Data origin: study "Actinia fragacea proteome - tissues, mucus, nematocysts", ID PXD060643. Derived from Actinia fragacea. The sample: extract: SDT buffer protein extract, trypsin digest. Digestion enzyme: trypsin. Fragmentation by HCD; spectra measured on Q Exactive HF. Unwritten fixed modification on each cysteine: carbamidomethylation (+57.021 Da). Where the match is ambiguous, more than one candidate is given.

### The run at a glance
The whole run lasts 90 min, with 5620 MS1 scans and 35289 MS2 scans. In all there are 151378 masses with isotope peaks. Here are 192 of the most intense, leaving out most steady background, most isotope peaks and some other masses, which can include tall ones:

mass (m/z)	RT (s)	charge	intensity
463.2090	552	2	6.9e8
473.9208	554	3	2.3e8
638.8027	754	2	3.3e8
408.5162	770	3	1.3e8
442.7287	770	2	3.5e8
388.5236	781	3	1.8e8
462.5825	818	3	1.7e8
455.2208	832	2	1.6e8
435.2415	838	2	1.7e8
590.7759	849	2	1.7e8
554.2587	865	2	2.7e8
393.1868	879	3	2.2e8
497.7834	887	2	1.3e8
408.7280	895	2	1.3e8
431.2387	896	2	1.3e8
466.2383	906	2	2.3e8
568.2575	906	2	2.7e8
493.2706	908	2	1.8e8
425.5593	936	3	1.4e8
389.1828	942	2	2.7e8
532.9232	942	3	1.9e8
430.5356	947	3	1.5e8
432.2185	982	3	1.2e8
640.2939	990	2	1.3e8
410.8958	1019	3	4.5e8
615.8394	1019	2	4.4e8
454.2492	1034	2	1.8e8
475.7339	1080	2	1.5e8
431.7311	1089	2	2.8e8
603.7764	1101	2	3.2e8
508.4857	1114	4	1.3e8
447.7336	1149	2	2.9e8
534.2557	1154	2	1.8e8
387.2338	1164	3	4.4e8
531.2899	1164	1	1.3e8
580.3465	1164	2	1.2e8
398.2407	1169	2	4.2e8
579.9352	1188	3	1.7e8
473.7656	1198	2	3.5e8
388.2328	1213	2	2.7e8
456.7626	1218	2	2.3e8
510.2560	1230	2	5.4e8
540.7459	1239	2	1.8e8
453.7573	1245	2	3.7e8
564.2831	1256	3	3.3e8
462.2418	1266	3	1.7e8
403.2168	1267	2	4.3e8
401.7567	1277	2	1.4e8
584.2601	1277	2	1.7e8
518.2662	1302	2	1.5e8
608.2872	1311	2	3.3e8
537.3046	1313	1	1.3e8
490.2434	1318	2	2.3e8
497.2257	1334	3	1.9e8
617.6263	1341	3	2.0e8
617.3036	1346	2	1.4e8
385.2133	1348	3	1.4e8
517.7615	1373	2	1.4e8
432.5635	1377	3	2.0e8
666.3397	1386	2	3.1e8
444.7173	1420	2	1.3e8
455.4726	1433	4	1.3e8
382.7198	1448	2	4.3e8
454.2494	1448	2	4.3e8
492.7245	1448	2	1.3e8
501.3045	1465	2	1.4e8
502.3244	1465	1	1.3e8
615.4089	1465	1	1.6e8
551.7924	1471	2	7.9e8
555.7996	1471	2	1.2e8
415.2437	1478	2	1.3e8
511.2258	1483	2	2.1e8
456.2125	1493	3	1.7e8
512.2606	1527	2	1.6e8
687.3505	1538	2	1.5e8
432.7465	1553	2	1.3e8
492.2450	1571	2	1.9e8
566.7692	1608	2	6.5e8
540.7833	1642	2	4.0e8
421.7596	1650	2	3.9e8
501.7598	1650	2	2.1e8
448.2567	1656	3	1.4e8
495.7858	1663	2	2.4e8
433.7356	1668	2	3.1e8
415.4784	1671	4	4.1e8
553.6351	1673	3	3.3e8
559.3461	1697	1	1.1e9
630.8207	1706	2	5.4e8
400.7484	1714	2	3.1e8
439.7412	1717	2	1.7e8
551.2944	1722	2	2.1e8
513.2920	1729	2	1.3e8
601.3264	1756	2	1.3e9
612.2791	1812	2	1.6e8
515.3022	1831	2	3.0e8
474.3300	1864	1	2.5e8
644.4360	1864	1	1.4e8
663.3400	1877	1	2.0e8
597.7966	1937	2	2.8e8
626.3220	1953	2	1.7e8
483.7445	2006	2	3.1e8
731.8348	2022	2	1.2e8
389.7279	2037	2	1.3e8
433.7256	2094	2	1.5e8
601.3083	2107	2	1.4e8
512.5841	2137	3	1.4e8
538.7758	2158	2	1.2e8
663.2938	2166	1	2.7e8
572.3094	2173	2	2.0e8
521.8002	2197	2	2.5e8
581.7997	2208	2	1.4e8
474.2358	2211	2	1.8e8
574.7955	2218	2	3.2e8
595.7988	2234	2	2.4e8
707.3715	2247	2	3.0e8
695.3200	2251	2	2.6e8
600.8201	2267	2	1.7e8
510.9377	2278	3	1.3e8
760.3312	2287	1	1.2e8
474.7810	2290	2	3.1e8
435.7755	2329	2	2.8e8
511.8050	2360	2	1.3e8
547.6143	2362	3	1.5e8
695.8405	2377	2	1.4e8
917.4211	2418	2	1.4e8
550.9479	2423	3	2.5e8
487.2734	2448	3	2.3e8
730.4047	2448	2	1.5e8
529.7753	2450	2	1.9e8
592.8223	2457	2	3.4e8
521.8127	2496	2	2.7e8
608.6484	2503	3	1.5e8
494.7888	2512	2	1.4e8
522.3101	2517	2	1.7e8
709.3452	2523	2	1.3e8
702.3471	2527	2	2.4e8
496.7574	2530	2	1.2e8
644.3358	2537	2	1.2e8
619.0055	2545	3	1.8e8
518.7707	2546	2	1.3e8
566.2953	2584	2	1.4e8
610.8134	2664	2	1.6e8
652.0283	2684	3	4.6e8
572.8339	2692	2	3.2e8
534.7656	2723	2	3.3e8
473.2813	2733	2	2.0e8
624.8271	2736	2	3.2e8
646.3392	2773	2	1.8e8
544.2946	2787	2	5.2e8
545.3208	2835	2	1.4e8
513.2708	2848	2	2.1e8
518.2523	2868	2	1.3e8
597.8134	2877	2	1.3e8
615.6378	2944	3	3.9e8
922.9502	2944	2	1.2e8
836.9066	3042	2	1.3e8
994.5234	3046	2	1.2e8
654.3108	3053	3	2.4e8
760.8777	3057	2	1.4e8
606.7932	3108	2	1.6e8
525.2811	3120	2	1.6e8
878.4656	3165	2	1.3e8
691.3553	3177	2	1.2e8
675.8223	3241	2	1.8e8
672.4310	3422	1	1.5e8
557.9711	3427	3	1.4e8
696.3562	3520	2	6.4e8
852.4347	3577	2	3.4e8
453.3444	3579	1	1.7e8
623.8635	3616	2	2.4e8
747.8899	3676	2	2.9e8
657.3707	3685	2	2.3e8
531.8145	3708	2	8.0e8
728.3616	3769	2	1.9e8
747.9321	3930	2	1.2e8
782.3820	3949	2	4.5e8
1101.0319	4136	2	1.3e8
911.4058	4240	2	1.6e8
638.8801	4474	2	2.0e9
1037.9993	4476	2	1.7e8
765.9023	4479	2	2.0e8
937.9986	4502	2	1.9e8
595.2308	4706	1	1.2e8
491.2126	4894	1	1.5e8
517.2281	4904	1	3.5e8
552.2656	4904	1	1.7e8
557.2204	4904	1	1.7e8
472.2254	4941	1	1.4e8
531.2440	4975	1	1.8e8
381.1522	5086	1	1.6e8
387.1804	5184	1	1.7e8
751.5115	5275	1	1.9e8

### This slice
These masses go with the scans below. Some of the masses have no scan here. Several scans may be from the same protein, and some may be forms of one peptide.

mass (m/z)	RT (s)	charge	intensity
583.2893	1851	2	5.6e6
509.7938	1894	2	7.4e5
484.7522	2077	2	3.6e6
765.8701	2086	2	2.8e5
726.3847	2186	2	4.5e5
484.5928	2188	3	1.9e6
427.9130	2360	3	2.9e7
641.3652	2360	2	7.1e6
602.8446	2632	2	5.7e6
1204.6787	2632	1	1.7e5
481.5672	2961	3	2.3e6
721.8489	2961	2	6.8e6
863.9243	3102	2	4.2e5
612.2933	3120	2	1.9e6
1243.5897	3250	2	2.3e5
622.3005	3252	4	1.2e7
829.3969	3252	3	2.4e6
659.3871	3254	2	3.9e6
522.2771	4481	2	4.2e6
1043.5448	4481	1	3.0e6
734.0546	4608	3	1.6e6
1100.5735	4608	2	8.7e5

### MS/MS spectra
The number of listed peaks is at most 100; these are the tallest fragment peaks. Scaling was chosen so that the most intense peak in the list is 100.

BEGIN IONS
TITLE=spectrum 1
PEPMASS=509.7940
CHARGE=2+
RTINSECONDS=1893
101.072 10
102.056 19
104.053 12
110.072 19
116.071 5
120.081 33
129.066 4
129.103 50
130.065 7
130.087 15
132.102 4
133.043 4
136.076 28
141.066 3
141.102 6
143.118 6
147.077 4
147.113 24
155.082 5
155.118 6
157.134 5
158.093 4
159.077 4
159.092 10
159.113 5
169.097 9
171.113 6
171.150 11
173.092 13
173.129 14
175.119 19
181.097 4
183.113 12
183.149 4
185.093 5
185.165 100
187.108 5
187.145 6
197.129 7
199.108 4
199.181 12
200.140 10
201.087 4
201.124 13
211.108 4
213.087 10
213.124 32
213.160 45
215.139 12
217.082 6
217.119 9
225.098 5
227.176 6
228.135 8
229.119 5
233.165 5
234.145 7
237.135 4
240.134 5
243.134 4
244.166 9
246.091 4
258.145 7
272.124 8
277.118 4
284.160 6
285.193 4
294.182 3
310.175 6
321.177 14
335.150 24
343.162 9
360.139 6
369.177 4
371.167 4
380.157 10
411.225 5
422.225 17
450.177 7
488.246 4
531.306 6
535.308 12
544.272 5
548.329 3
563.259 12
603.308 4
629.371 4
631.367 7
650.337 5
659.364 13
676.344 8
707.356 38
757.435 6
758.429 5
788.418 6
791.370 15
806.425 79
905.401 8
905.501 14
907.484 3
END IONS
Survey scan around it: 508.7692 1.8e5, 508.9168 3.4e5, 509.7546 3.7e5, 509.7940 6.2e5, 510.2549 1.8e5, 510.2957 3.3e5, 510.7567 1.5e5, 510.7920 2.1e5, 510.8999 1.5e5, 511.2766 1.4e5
Explained peaks: y1 +K = 147.113, y2 +S = 234.145, y3 +S = 321.177, y4 +T = 422.225, y5 +L = 535.308, y6 +D = 650.337, y7 +G = 707.356, y8 +V = 806.425, y9 +V = 905.501, b2 +IV = 213.160, y1-H2O = 129.103, y1-NH3 = 130.087, y2-NH3 = 217.119, y8-H2O = 788.418, a2 = 185.165, internal VGD = 272.124
Possible identities:
1) IVVGDLTSSK (confidence 0.99)

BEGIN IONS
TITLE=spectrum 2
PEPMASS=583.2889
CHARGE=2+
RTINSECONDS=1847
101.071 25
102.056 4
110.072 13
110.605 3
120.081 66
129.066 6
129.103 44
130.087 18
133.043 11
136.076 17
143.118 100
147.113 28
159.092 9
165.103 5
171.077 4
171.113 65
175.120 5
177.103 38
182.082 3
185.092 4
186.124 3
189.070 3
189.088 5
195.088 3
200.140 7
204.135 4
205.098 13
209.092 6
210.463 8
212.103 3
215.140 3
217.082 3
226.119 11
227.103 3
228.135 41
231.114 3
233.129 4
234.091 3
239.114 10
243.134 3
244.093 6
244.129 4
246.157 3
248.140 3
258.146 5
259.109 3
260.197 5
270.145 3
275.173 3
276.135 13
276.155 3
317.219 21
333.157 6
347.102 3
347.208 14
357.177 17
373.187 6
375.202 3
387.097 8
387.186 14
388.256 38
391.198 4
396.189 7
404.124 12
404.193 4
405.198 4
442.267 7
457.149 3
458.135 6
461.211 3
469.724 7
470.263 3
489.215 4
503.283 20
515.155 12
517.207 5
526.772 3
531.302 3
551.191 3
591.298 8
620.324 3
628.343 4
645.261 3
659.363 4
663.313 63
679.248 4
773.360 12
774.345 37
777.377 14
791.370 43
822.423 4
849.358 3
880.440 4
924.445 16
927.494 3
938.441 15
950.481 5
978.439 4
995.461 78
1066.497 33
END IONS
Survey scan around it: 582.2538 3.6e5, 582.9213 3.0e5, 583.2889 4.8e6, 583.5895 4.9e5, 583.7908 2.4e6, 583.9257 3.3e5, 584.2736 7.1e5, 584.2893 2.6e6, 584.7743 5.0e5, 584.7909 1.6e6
Explained peaks: y1 +K = 147.113, y2 +L = 260.197, y3 +G = 317.219, y4 +A = 388.256, y5 +D = 503.283, y6 +C = 663.313, y7 +Q = 791.370, y7^2 = 396.189, y8 +F = 938.441, y8^2 = 469.724, y9 +G = 995.461, y10 +A = 1066.497, b2 +VA = 171.113, b3 +G = 228.135, b4 +F = 375.202, b8 = 849.358, y1-H2O = 129.103, y1-NH3 = 130.087, y7-H2O = 773.360, y7-NH3 = 774.345, y7-H2O^2 = 387.186, y8-NH3^2 = 461.211, y9-NH3 = 978.439, a2 = 143.118, a3 = 200.140, a4 = 347.208, internal AG = 129.066, internal GF-CO = 177.103, internal GF = 205.098, internal DAG = 244.093, internal FQ-CO = 248.140, internal FQ = 276.135, internal GFQ = 333.157, internal CDA = 347.102, internal DAGL = 357.177, internal QCD = 404.124, internal AGFQ = 404.193, internal FQCD = 551.191, Imm-Q = 101.071, Imm-F = 120.081, Imm-C(cam) = 133.043
Possible identities:
1) VAGFQCDAGLK (confidence 0.99)

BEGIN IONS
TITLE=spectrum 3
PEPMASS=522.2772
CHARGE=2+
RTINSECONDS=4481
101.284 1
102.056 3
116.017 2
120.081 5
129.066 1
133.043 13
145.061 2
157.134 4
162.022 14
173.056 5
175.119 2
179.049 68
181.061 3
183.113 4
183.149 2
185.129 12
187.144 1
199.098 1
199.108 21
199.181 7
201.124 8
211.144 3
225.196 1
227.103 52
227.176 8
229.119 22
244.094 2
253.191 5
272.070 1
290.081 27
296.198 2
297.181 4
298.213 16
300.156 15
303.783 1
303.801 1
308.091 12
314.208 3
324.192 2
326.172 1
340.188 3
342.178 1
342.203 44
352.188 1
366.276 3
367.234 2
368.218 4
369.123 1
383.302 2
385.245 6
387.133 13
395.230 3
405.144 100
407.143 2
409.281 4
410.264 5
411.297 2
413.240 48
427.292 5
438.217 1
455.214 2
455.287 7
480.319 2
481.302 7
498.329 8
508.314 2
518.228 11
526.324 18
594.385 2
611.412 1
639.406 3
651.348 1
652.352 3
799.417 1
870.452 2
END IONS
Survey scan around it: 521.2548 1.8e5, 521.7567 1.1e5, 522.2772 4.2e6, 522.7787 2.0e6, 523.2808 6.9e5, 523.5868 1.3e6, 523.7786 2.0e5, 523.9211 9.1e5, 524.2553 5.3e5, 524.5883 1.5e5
Explained peaks: y1 +C = 179.049, y2 +E = 308.091, y3 +P = 405.144, y4 +L = 518.228, b2 +LD = 229.119, b3 +L = 342.203, b4 +I = 455.287, b5 +A = 526.324, b6 +L = 639.406, y2-H2O = 290.081, y3-H2O = 387.133, b3-H2O = 324.192, b5-H2O = 508.314, a2 = 201.124, a3 = 314.208, a4 = 427.292, a5 = 498.329, a6 = 611.412, internal IA-CO = 157.134, internal LP-CO = 183.149, internal IA = 185.129, internal PE-CO = 199.108, internal LI-CO = 199.181, internal LP = 211.144, internal PE = 227.103, internal LI = 227.176, internal LIA = 298.213, internal LPE = 340.188, internal LIAL = 411.297, internal DLIA = 413.240, Imm-E = 102.056, Imm-C(cam) = 133.043
Possible identities:
1) LDLIALPEC (confidence 0.99)

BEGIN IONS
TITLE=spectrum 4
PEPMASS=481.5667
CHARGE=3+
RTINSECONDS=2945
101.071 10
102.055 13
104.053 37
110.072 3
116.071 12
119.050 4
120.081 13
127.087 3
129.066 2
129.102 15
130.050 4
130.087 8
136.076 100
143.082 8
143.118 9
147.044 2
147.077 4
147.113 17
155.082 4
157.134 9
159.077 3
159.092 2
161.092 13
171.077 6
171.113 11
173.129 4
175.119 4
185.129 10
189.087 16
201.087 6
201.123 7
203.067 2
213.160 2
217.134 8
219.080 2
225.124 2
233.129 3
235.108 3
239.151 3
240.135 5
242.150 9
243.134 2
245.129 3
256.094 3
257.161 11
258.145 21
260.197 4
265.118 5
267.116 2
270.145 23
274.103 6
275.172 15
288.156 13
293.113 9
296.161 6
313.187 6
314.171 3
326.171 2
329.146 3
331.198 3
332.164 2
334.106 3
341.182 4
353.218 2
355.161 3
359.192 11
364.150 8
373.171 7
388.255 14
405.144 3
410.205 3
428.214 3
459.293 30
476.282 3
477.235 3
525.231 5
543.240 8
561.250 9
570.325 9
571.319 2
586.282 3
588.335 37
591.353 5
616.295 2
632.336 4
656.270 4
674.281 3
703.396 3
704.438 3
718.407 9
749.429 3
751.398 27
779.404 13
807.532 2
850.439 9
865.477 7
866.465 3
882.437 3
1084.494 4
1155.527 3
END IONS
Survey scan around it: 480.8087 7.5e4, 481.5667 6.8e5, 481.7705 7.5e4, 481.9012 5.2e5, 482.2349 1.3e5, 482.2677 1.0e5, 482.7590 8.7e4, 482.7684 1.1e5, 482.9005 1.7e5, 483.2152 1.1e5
Explained peaks: y1 +K = 147.113, y2 +Q = 275.172, y3 +L = 388.255, y4 +A = 459.293, y5 +E = 588.335, y6 +Y = 751.398, y7 +M = 882.437, y9 +SD = 1084.494, y10 +A = 1155.527, b2 +ST = 189.087, b3 +V = 288.156, b4 +A = 359.192, b6 +SD = 561.250, y1-H2O = 129.102, y1-NH3 = 130.087, y2-H2O = 257.161, y2-NH3 = 258.145, y5-H2O = 570.325, b2-H2O = 171.077, b3-H2O = 270.145, b4-H2O = 341.182, b5-H2O = 428.214, b6-H2O = 543.240, b7-H2O = 674.281, a2 = 161.092, a4 = 331.198, internal VA-CO = 143.118, internal AL-CO = 157.134, internal AS = 159.077, internal VA = 171.113, internal TV-CO = 173.129, internal AL = 185.129, internal EA = 201.087, internal TV = 201.123, internal SD = 203.067, internal LQ = 242.150, internal ASD-H2O = 256.094, internal YE-CO = 265.118, internal ASD = 274.103, internal YE = 293.113, internal EAL-H2O = 296.161, internal ALQ = 313.187, internal EAL = 314.171, internal SDM = 334.106, internal YEA = 364.150, internal VASD = 373.171, internal ASDM = 405.144, internal YEAL = 477.235, Imm-Q = 101.071, Imm-E = 102.055, Imm-M = 104.053, Imm-Y = 136.076
Possible identities:
1) STVASDMYEALQK (confidence 0.99)

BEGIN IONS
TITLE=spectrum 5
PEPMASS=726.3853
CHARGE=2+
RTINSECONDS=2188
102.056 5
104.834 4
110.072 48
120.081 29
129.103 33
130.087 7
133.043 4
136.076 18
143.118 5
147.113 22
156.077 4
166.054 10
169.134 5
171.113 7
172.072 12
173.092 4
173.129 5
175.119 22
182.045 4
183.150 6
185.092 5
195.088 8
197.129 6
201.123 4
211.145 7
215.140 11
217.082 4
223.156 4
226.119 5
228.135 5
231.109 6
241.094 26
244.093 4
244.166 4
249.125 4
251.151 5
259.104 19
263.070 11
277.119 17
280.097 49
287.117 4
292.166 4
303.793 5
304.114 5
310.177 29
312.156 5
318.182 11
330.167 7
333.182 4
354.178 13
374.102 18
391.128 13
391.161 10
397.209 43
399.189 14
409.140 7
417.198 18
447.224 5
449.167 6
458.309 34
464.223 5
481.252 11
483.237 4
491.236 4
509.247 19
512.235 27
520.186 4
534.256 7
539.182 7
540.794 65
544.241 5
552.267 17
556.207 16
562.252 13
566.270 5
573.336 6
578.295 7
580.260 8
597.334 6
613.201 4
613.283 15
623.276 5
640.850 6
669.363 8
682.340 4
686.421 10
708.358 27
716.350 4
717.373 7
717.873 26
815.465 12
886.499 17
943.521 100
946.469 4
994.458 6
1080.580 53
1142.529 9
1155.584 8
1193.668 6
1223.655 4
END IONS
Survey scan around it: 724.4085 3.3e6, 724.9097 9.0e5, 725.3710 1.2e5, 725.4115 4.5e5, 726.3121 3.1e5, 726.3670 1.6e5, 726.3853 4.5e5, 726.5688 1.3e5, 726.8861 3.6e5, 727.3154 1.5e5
Explained peaks: y1 +R = 175.119, y4 +ALV = 458.309, y5 +D = 573.336, y6 +L = 686.421, y7 +E = 815.465, y8 +A = 886.499, y9 +G = 943.521, y10 +H = 1080.580, y10^2 = 540.794, y11 +I = 1193.668, y11^2 = 597.334, y12^2 +S = 640.850, y13^2 +G = 669.363, b2 +NG = 172.072, b3 +S = 259.104, b5 +IH = 509.247, b6 +G = 566.270, b10 = 994.458, b3-H2O = 241.094, b4-H2O = 354.178, b5-H2O = 491.236, a3 = 231.109, a5 = 481.252, p-H2O^2 = 717.373, p-NH3^2 = 717.873, internal SI-CO = 173.129, internal HG = 195.088, internal SI = 201.123, internal IH-CO = 223.156, internal IH = 251.151, Imm-E = 102.056, Imm-H = 110.072
Possible identities:
1) NGSIHGAELDALVR (confidence 0.99)

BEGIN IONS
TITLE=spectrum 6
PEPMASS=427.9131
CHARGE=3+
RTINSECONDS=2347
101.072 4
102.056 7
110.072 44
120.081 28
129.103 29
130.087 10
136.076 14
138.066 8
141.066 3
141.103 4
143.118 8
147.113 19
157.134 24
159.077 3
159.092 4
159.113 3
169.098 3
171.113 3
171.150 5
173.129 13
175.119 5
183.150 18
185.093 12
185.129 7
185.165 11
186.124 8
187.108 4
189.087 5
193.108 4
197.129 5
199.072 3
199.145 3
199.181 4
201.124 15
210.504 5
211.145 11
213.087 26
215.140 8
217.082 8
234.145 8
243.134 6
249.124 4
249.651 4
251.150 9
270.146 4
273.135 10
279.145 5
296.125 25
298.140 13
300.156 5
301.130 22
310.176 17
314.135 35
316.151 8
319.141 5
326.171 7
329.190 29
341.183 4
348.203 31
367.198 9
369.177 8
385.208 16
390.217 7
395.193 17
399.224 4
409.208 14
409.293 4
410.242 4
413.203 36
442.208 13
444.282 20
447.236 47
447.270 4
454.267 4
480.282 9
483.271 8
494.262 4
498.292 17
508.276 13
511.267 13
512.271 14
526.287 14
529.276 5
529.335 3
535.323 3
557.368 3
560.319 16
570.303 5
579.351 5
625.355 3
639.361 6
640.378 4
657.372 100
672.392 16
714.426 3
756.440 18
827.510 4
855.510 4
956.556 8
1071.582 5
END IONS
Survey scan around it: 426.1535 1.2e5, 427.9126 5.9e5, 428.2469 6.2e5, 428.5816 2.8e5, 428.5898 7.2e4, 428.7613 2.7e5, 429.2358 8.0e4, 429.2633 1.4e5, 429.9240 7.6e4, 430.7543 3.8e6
Explained peaks: y1 +K = 147.113, y2 +Y = 310.176, y3 +H = 447.236, y4 +L = 560.319, y5 +P = 657.372, y5^2 = 329.190, y6 +V = 756.440, y7 +V = 855.510, y8 +T = 956.556, y9 +D = 1071.582, y10^3 +P = 390.217, b2 +LP = 211.145, b3 +D = 326.171, b5 +TV = 526.287, b6 +V = 625.355, y1-H2O = 129.103, y1-NH3 = 130.087, b4-H2O = 409.208, b5-H2O = 508.276, a2 = 183.150, a5 = 498.292, internal PDT-H2O = 296.125, internal DTV-H2O = 298.140, internal PDT = 314.135, internal DTV = 316.151, internal PLH = 348.203, internal PDTV = 413.203, internal VPLH = 447.270, internal PLHY = 511.267, internal PDTVV = 512.271, Imm-H = 110.072, Imm-Y = 136.076
Possible identities:
1) LPDTVVPLHYK (confidence 0.99)

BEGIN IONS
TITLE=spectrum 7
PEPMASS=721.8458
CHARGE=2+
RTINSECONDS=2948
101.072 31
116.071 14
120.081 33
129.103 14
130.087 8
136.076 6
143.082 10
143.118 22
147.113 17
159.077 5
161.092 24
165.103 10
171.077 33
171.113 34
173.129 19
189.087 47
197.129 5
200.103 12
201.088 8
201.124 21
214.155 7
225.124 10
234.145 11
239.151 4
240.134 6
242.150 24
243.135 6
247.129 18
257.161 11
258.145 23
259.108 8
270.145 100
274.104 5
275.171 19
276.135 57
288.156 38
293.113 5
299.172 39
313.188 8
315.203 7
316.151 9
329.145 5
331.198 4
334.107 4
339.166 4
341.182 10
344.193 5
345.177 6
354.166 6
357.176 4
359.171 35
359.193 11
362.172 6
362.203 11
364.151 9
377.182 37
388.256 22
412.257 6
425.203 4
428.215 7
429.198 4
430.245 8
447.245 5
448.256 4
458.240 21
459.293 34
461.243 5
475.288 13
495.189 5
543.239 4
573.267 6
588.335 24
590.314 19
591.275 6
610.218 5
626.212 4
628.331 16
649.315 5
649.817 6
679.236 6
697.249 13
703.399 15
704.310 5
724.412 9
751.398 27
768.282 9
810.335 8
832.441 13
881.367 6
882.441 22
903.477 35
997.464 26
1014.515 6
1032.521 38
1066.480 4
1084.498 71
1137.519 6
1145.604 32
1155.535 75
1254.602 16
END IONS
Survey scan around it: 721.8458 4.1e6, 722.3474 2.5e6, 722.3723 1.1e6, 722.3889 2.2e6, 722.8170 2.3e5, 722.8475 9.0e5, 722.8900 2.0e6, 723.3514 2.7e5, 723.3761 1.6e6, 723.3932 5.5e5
Same neutral mass as scan 4, at another charge and at about the same time. Recurring here: that scan's y2, y3, y4, y5, y6, y7, y9 and y10.
Explained peaks: y1 +K = 147.113, y2 +Q = 275.171, y3 +L = 388.256, y4 +A = 459.293, y5 +E = 588.335, y6 +Y = 751.398, y7 +M = 882.441, y8 +D = 997.464, y9 +S = 1084.498, y10 +A = 1155.535, y11 +V = 1254.602, b2 +ST = 189.087, b3 +V = 288.156, b4 +A = 359.193, y1-H2O = 129.103, y1-NH3 = 130.087, y2-H2O = 257.161, y2-NH3 = 258.145, y9-H2O = 1066.480, y10-H2O = 1137.519, b2-H2O = 171.077, b3-H2O = 270.145, b4-H2O = 341.182, b5-H2O = 428.215, b6-H2O = 543.239, a2 = 161.092, a4 = 331.198, internal AS = 159.077, internal TV-CO = 173.129, internal EA = 201.088, internal TV = 201.124, internal LQ-CO = 214.155, internal LQ = 242.150, internal ASD = 274.104, internal YE = 293.113, internal ALQ = 313.188, internal SDM = 334.107, internal YEA = 364.151, internal MYEA = 495.189, Imm-Q = 101.072, Imm-Y = 136.076
Possible identities:
1) STVASDMYEALQK (confidence 0.99)
Probably co-isolated: VAQLEAEIDIQSK (2+), giving b2 = 171.113, y2 = 234.145, b3 = 299.172, y3 = 362.203, b4 = 412.257, y4 = 475.288, y5 = 590.314, y6 = 703.399, y7 = 832.441, y8 = 903.477, y9 = 1032.521, y10 = 1145.604

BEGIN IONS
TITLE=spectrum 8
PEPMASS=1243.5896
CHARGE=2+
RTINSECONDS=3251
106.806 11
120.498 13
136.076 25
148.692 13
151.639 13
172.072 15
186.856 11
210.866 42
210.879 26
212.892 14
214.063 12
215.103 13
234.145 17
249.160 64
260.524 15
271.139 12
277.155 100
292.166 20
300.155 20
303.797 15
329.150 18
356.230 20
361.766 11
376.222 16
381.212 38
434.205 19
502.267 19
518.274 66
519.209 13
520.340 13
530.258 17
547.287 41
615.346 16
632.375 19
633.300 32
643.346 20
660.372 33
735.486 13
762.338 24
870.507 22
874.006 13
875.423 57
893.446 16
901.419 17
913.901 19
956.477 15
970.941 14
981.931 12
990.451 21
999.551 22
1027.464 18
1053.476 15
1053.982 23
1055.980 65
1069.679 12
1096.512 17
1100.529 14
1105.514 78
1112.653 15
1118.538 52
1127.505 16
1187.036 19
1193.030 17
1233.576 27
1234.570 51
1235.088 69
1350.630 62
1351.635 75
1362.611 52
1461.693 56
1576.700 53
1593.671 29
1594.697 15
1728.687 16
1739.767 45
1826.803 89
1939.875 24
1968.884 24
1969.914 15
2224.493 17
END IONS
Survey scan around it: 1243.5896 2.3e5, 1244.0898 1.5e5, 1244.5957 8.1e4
Explained peaks: y2 +SK = 234.145, y3 +F = 381.212, y4 +H = 518.274, y5 +D = 633.300, y6 +E = 762.338, y7 +L = 875.423, y8 +D = 990.451, y9 +K = 1118.538, y10 +D = 1233.576, y11 +E = 1362.611, y12 +V = 1461.693, y13 +D = 1576.700, y14 +Y = 1739.767, y15 +S = 1826.803, y15^2 = 913.901, y16 +L = 1939.875, y17^2 +N = 1027.464, y18^2 +G = 1055.980, y19^2 +V = 1105.514, y20^2 +Y = 1187.036, b2 +IY = 277.155, b3 +V = 376.222, b5 +GN = 547.287, b6 +L = 660.372, b17 = 1968.884, b18^2 +H = 1053.476, y9-H2O = 1100.529, y19-H2O^2 = 1096.512, b5-NH3 = 530.258, b6-NH3 = 643.346, b8-NH3 = 893.446, b12-H2O = 1350.630, b14-NH3 = 1594.697, a2 = 249.160, a6 = 632.375, p-H2O^2 = 1234.570, p-NH3^2 = 1235.088, internal GN = 172.072, internal DV = 215.103, internal VGN = 271.139, internal YVGN = 434.205, Imm-Y = 136.076, b18^2 iso1 = 1053.982, b12-H2O iso1 = 1351.635
Possible identities:
1) IYVGNLSYDVEDKDLEDHFSK (confidence 0.99)

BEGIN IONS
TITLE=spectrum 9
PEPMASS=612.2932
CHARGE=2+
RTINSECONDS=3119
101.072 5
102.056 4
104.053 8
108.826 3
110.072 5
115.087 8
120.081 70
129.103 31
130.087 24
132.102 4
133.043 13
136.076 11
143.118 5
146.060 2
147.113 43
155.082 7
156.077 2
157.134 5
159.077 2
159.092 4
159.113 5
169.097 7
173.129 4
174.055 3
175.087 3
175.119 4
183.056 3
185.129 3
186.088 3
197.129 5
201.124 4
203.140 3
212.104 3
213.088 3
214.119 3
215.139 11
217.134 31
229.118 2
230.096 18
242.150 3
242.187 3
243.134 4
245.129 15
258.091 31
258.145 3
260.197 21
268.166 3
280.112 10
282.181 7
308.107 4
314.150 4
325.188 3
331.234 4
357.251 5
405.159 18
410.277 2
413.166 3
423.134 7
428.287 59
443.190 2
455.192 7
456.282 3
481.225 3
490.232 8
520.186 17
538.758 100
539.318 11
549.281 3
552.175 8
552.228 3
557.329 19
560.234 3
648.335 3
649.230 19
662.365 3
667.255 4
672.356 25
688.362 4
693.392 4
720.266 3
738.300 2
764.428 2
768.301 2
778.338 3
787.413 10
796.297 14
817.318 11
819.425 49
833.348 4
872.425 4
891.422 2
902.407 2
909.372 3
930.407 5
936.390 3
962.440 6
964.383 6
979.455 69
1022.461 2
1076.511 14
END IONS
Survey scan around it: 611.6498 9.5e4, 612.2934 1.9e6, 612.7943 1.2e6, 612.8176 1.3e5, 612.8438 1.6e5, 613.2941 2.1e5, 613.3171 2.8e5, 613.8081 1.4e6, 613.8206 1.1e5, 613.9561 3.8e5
Explained peaks: y1 +K = 147.113, y2 +L = 260.197, y3 +A = 331.234, y4 +P = 428.287, y5 +E = 557.329, y6 +D = 672.356, y7 +F = 819.425, y8 +C = 979.455, y8^2 = 490.232, y9 +P = 1076.511, y9^2 = 538.758, b2 +FP = 245.129, b3 +C = 405.159, b4 +F = 552.228, b5 +D = 667.255, b6 +E = 796.297, b8 +PA = 964.383, y1-H2O = 129.103, y1-NH3 = 130.087, y2-H2O = 242.187, y4-H2O = 410.277, y5-H2O = 539.318, y8-H2O^2 = 481.225, a2 = 217.134, a6 = 768.301, a8 = 936.390, internal AL-CO = 157.134, internal PA = 169.097, internal AL = 185.129, internal PC-CO = 230.096, internal PC = 258.091, internal CF-CO = 280.112, internal PAL = 282.181, internal CF = 308.107, internal DEPA = 413.166, internal CFD = 423.134, internal PCFD = 520.186, internal CFDE = 552.175, internal PCFDE = 649.230, Imm-E = 102.056, Imm-F = 120.081, Imm-C(cam) = 133.043
Possible identities:
1) FPCFDEPALK (confidence 0.99)

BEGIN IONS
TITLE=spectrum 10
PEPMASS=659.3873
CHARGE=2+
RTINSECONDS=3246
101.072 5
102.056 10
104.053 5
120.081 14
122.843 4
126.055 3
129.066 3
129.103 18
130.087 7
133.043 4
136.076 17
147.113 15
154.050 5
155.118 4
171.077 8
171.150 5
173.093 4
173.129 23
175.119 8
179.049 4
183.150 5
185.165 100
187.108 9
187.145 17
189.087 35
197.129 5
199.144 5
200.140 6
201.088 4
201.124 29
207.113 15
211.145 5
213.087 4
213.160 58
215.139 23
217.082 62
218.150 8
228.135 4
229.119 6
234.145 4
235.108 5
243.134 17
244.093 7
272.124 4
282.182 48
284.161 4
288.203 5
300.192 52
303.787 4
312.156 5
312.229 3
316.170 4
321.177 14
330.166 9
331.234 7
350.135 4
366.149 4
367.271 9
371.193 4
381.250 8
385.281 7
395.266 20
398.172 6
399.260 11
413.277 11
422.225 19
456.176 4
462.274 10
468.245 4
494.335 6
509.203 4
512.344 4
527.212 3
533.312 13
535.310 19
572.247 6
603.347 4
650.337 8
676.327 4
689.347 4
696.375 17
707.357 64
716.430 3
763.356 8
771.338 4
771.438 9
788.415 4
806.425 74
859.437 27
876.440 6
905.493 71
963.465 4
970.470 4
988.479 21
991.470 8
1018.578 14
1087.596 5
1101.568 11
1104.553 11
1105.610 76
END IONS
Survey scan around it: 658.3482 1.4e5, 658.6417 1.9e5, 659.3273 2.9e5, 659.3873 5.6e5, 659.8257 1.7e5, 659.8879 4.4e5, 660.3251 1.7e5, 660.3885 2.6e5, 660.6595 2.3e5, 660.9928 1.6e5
Relative to scan 1, the neutral mass is about 299.19 Da heavier. Shared peaks include that scan's y2, y3, y4, y5, y6, y7, y8 and y9.
Explained peaks: y1 +K = 147.113, y2 +S = 234.145, y3 +S = 321.177, y4 +T = 422.225, y5 +L = 535.310, y6 +D = 650.337, y7 +G = 707.357, y8 +V = 806.425, y9 +V = 905.493, y10 +I = 1018.578, y11 +S = 1105.610, b2 +LV = 213.160, b3 +S = 300.192, b4 +I = 413.277, b5 +V = 512.344, y1-H2O = 129.103, y1-NH3 = 130.087, y7-H2O = 689.347, y8-H2O = 788.415, y11-H2O = 1087.596, b3-H2O = 282.182, b4-H2O = 395.266, b5-H2O = 494.335, a2 = 185.165, a4 = 385.281, internal TS-H2O = 171.077, internal VV-CO = 171.150, internal SI-CO = 173.129, internal VS = 187.108, internal LT-CO = 187.145, internal TS = 189.087, internal LT-H2O = 197.129, internal VV = 199.144, internal SI = 201.124, internal LT = 215.139, internal DL = 229.119, internal VGD = 272.124, internal DLT-H2O = 312.156, internal IVV = 312.229, internal DLT = 330.166, internal VVGD = 371.193, internal VSIV = 399.260
Possible identities:
1) LVSIVVGDLTSSK (confidence 0.99)

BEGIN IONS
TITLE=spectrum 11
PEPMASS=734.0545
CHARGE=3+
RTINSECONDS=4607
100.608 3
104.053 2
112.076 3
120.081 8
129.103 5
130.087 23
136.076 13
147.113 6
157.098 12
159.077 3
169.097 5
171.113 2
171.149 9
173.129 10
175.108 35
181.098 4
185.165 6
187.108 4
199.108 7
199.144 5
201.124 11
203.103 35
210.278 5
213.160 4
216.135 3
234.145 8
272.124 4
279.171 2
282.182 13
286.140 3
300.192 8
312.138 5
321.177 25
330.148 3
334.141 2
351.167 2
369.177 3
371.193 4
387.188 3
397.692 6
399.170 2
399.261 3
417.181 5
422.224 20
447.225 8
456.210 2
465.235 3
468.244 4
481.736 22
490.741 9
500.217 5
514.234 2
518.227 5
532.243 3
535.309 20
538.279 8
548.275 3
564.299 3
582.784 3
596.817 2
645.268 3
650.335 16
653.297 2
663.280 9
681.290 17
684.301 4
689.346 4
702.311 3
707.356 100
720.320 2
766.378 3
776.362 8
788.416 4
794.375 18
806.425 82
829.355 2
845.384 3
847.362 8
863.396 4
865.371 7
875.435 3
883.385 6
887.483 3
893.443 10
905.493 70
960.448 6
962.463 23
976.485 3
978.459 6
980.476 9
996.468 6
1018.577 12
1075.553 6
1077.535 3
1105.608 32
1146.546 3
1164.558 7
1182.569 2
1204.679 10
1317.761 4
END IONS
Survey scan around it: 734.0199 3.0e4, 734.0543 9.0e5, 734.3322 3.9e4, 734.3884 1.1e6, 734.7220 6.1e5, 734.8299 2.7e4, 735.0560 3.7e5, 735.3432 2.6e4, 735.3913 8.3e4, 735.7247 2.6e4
Relative to scan 10, the neutral mass is about 882.38 Da heavier. Shared peaks include scan 10's y4, y5, y6, y7, y8, y9, y10 and y11. Moved by the same mass: that scan's b3 to 1182.569 (b11 here).
Explained peaks: y1 +K = 147.113, y2 +S = 234.145, y3 +S = 321.177, y4 +T = 422.224, y5 +L = 535.309, y6 +D = 650.335, y7 +G = 707.356, y8 +V = 806.425, y9 +V = 905.493, y10 +I = 1018.577, y11 +S = 1105.608, y12 +V = 1204.679, y13 +L = 1317.761, b2 +TT = 203.103, b5 +PTM = 532.243, b7 +ST = 720.320, b8 +Y = 883.385, b9 +L = 996.468, b11 +VS = 1182.569, y1-H2O = 129.103, y1-NH3 = 130.087, y2-H2O = 216.135, y7-H2O = 689.346, y8-H2O = 788.416, y9-H2O = 887.483, b5-H2O = 514.234, b7-H2O = 702.311, b8-H2O = 865.371, b9-H2O = 978.459, b10-H2O = 1077.535, b11-H2O = 1164.558, a2 = 175.108, internal VG = 157.098, internal VS-H2O = 169.097, internal TP-CO = 171.113, internal VV-CO = 171.149, internal SI-CO = 173.129, internal TP-H2O = 181.098, internal LV-CO = 185.165, internal VS = 187.108, internal TP = 199.108, internal VV = 199.144, internal SI = 201.124, internal LV = 213.160, internal VGD = 272.124, internal LVS-H2O = 282.182, internal GDL = 286.140, internal LVS = 300.192, internal PTM-H2O = 312.138, internal PTM = 330.148, internal VVGD = 371.193, internal GDLT = 387.188, internal VSIV = 399.261, internal PTMS = 417.181, internal STYL = 465.235, internal PTMST = 518.227, internal PTMSTY = 681.290, Imm-M = 104.053, Imm-Y = 136.076
Possible identities:
1) TTPTMSTYLVSIVVGDLTSSK (confidence 0.99)

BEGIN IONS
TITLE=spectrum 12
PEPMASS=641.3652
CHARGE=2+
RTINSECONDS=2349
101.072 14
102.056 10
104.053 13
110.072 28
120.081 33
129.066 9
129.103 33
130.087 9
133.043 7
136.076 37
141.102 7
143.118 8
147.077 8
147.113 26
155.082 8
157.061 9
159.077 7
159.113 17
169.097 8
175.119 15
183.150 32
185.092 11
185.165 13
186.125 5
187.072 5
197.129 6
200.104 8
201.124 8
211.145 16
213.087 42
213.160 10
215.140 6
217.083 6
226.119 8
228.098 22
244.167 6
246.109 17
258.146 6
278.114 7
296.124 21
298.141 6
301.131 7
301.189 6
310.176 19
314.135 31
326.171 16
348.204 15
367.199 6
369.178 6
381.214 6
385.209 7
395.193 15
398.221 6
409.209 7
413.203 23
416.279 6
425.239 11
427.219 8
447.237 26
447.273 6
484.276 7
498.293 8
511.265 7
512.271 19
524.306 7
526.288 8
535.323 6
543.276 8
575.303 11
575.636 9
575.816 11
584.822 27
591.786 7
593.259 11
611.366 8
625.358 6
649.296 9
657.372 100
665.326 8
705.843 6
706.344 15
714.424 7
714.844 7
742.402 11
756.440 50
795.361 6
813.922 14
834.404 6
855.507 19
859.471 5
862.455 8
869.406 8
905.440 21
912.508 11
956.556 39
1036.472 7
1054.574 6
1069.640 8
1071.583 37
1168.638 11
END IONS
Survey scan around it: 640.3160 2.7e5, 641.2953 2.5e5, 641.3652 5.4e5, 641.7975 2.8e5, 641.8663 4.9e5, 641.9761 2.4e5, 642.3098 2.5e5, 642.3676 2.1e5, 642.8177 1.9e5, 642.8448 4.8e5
Same neutral mass as scan 6, in a different charge state and at about the same time. Shared peaks include that scan's y1, y2, y3, y5, y6, y7, y8 and y9.
Explained peaks: y1 +K = 147.113, y2 +Y = 310.176, y3 +H = 447.237, y5 +PL = 657.372, y6 +V = 756.440, y7 +V = 855.507, y8 +T = 956.556, y9 +D = 1071.583, y10 +P = 1168.638, y10^2 = 584.822, b2 +LP = 211.145, b3 +D = 326.171, b4 +T = 427.219, b5 +V = 526.288, b6 +V = 625.358, y1-H2O = 129.103, y1-NH3 = 130.087, y10-H2O^2 = 575.816, b4-H2O = 409.209, a2 = 183.150, a5 = 498.293, internal PDT-H2O = 296.124, internal PDT = 314.135, internal PLH = 348.204, internal PDTV = 413.203, internal VPLH = 447.273, internal PLHY = 511.265, internal PDTVV = 512.271, Imm-H = 110.072, Imm-Y = 136.076
Possible identities:
1) LPDTVVPLHYK (confidence 0.99)
Probably co-isolated: SSAMAQIADMEK (2+), giving b3 = 246.109, y5 = 593.259, y6 = 706.344, y7 = 834.404, y8 = 905.440

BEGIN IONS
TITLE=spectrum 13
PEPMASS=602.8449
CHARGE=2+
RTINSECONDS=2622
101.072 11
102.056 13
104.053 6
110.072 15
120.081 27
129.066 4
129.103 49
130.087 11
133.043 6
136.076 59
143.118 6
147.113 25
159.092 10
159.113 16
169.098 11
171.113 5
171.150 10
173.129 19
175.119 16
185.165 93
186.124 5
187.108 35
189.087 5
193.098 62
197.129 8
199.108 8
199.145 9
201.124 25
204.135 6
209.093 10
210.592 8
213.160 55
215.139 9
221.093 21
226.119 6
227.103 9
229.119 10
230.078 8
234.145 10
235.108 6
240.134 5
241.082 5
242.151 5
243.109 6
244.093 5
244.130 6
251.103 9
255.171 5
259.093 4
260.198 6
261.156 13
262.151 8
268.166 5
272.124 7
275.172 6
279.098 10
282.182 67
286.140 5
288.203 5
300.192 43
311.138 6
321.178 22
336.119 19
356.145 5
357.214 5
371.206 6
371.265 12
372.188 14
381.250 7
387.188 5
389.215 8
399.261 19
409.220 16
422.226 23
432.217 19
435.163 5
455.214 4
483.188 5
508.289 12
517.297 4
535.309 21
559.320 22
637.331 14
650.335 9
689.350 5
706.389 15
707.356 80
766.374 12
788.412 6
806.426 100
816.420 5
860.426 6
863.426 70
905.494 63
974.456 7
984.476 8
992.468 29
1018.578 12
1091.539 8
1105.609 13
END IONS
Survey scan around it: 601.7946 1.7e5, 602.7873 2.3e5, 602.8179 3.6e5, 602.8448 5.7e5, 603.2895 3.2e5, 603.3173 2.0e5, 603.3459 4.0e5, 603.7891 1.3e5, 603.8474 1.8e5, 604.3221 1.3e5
Relative to scan 10, this peptide measures about 113.08 Da lighter. The peaks in common include scan 10's y4, y5, y6, y7, y8, y9, y10 and y11. Moved by the same mass: that scan's b3 to 187.108 (b2 here), b4 to 300.192 (b3 here), b5 to 399.261 (b4 here).
Explained peaks: y1 +K = 147.113, y2 +S = 234.145, y3 +S = 321.178, y4 +T = 422.226, y5 +L = 535.309, y6 +D = 650.335, y7 +G = 707.356, y8 +V = 806.426, y9 +V = 905.494, y10 +I = 1018.578, y11 +S = 1105.609, b2 +VS = 187.108, b3 +I = 300.192, b4 +V = 399.261, y1-H2O = 129.103, y1-NH3 = 130.087, y5-H2O = 517.297, y7-H2O = 689.350, y8-H2O = 788.412, b2-H2O = 169.098, b3-H2O = 282.182, b4-H2O = 381.250, a2 = 159.113, a4 = 371.265, internal VGD = 272.124, internal GDL = 286.140, internal GDLT = 387.188
Possible identities:
1) VSIVVGDLTSSK (confidence 0.99)

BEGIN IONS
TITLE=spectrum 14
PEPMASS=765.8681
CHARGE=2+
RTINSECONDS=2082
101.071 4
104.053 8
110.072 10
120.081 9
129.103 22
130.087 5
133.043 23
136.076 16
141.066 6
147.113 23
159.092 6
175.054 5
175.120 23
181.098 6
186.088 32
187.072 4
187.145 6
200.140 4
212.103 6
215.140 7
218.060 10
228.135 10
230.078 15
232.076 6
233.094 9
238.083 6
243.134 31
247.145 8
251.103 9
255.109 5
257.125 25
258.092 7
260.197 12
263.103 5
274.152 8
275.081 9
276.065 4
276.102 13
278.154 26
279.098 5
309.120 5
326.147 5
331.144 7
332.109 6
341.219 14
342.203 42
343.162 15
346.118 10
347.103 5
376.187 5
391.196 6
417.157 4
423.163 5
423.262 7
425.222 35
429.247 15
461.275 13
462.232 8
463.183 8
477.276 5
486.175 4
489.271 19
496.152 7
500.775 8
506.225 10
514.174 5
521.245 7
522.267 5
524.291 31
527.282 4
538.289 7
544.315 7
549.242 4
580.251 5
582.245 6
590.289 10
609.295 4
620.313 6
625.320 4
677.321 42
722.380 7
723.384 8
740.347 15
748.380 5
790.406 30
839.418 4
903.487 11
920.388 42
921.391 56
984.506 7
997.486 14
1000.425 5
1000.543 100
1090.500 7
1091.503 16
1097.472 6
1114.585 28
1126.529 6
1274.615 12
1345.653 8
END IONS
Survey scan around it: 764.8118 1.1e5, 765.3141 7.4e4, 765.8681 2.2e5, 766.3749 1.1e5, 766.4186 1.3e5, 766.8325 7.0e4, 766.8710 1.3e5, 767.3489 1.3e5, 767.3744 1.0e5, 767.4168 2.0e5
Explained peaks: y1 +R = 175.120, y3 +TD = 391.196, y4 +A = 462.232, y5 +Q = 590.289, y6 +S = 677.321, y7 +L = 790.406, y8 +L = 903.487, y9 +P = 1000.543, y9^2 = 500.775, y10 +N = 1114.585, y11 +C = 1274.615, y12 +A = 1345.653, b2 +AN = 186.088, b3 +A = 257.125, b4 +C = 417.157, b5-NH3 = 514.174, internal NAC = 346.118, Imm-Q = 101.071, Imm-C(cam) = 133.043
Possible identities:
1) ANACNPLLSQATDR (confidence 0.90)

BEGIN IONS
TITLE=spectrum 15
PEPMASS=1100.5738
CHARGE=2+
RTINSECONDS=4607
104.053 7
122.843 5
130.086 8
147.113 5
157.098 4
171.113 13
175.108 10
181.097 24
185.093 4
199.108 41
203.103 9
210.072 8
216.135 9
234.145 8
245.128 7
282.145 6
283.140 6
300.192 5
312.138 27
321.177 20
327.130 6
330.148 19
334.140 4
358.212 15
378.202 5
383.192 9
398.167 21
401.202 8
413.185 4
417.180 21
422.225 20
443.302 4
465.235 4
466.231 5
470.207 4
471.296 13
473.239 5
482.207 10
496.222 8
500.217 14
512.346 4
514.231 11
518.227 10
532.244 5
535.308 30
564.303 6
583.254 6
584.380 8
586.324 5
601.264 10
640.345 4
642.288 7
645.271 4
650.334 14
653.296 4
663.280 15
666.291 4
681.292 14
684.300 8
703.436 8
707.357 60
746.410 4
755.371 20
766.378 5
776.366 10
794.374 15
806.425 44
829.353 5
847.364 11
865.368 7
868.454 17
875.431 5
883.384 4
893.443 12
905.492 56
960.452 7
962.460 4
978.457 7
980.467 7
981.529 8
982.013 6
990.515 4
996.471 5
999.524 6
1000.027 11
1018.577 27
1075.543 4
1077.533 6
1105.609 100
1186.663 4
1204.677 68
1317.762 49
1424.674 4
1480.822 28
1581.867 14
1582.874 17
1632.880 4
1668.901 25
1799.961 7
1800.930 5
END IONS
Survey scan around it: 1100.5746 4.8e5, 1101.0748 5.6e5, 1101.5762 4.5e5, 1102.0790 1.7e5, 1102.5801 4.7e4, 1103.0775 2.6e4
Same neutral mass as scan 11, in a different charge state and at about the same time. Shared peaks include that scan's y6, y7, y8, y9, y10, y11, y12 and y13.
Explained peaks: y1 +K = 147.113, y2 +S = 234.145, y3 +S = 321.177, y4 +T = 422.225, y5 +L = 535.308, y6 +D = 650.334, y7 +G = 707.357, y8 +V = 806.425, y9 +V = 905.492, y10 +I = 1018.577, y11 +S = 1105.609, y12 +V = 1204.677, y13 +L = 1317.762, y14 +Y = 1480.822, y15 +T = 1581.867, y16 +S = 1668.901, y19^2 +PTM = 999.524, b2 +TT = 203.103, b4 +PT = 401.202, b5 +M = 532.244, b8 +STY = 883.384, b9 +L = 996.471, y1-NH3 = 130.086, y2-H2O = 216.135, y12-H2O = 1186.663, y19-H2O^2 = 990.515, b2-H2O = 185.093, b3-H2O = 282.145, b4-H2O = 383.192, b5-H2O = 514.231, b6-H2O = 601.264, b8-H2O = 865.368, b9-H2O = 978.457, b10-H2O = 1077.533, a2 = 175.108, internal VG = 157.098, internal TP-CO = 171.113, internal TP-H2O = 181.097, internal TP = 199.108, internal LVS = 300.192, internal PTM-H2O = 312.138, internal PTM = 330.148, internal TYL = 378.202, internal PTMS = 417.180, internal STYL = 465.235, internal PTMST = 518.227, internal PTMSTY = 681.292, Imm-M = 104.053, y19^2 iso1 = 1000.027, y15 iso1 = 1582.874
Possible identities:
1) TTPTMSTYLVSIVVGDLTSSK (confidence 0.99)

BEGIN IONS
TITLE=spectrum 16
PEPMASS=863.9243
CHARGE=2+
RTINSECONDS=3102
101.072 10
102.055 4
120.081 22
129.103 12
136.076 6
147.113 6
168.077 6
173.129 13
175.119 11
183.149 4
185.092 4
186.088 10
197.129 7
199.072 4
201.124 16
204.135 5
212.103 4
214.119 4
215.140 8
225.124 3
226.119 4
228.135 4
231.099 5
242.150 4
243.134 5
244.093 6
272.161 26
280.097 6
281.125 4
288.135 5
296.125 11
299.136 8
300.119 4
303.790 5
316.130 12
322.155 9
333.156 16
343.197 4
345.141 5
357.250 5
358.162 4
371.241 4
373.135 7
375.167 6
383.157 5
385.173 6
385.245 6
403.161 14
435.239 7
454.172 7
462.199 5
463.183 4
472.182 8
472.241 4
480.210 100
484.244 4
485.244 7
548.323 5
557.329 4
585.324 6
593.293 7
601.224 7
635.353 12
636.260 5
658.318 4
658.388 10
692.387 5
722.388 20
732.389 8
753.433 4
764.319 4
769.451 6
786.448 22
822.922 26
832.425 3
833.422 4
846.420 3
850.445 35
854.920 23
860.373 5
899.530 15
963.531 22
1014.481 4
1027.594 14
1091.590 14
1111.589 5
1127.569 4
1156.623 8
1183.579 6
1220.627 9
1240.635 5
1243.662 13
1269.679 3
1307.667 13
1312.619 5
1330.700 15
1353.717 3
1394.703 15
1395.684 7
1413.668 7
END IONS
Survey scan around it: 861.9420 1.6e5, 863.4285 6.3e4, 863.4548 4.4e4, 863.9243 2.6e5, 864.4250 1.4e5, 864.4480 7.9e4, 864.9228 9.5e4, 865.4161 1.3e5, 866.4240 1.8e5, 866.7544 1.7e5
Explained peaks: no ion series assigned
Possible identities: unknown

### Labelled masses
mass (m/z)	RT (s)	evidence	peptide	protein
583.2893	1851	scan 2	VAGFQCDAGLK	Aminopeptidase (A0A6P8IPN2)
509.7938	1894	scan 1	IVVGDLTSSK	Aminopeptidase (A0A6P8IPN2)
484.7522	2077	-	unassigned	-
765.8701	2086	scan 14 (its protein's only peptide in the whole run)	ANACNPLLSQATDR	Uncharacterized protein LOC116287148 (A0A6P8H1X2) (rests on one peptide)
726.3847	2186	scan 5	NGSIHGAELDALVR	Calretinin-like isoform X1 (A0A6P8IY05)
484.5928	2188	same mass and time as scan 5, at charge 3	NGSIHGAELDALVR	Calretinin-like isoform X1 (A0A6P8IY05)
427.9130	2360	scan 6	LPDTVVPLHYK	Aminopeptidase (A0A6P8IPN2)
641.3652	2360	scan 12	LPDTVVPLHYK	Aminopeptidase (A0A6P8IPN2)
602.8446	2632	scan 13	VSIVVGDLTSSK	Aminopeptidase (A0A6P8IPN2)
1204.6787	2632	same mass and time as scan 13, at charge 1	VSIVVGDLTSSK	Aminopeptidase (A0A6P8IPN2)
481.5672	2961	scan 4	STVASDMYEALQK	Aminopeptidase (A0A6P8IPN2)
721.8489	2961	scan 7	STVASDMYEALQK	Aminopeptidase (A0A6P8IPN2)
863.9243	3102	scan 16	unassigned	-
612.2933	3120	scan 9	FPCFDEPALK	Aminopeptidase (A0A6P8IPN2)
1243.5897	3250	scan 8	IYVGNLSYDVEDKDLEDHFSK	Glycine-rich RNA-binding protein-like isoform X1 (A0A6P8I4P7)
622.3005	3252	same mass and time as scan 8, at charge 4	IYVGNLSYDVEDKDLEDHFSK	Glycine-rich RNA-binding protein-like isoform X1 (A0A6P8I4P7)
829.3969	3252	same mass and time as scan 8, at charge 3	IYVGNLSYDVEDKDLEDHFSK	Glycine-rich RNA-binding protein-like isoform X1 (A0A6P8I4P7)
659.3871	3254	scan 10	LVSIVVGDLTSSK	Aminopeptidase (A0A6P8IPN2)
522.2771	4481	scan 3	LDLIALPEC	Aminopeptidase (A0A6P8IPN2)
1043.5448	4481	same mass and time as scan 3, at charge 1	LDLIALPEC	Aminopeptidase (A0A6P8IPN2)
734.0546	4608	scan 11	TTPTMSTYLVSIVVGDLTSSK	Aminopeptidase (A0A6P8IPN2)
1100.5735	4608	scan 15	TTPTMSTYLVSIVVGDLTSSK	Aminopeptidase (A0A6P8IPN2)

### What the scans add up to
- Scans 1, 2, 3, 4, 6, 7, 9, 10, 11, 12, 13 and 15: 9 peptides of Aminopeptidase (LOC116303099, A0A6P8IPN2, Actinia tenebrosa). These scans cover residues 104-114, 235-244, 281-301, 350-358, 518-530 and 758-768 of its 778 residues.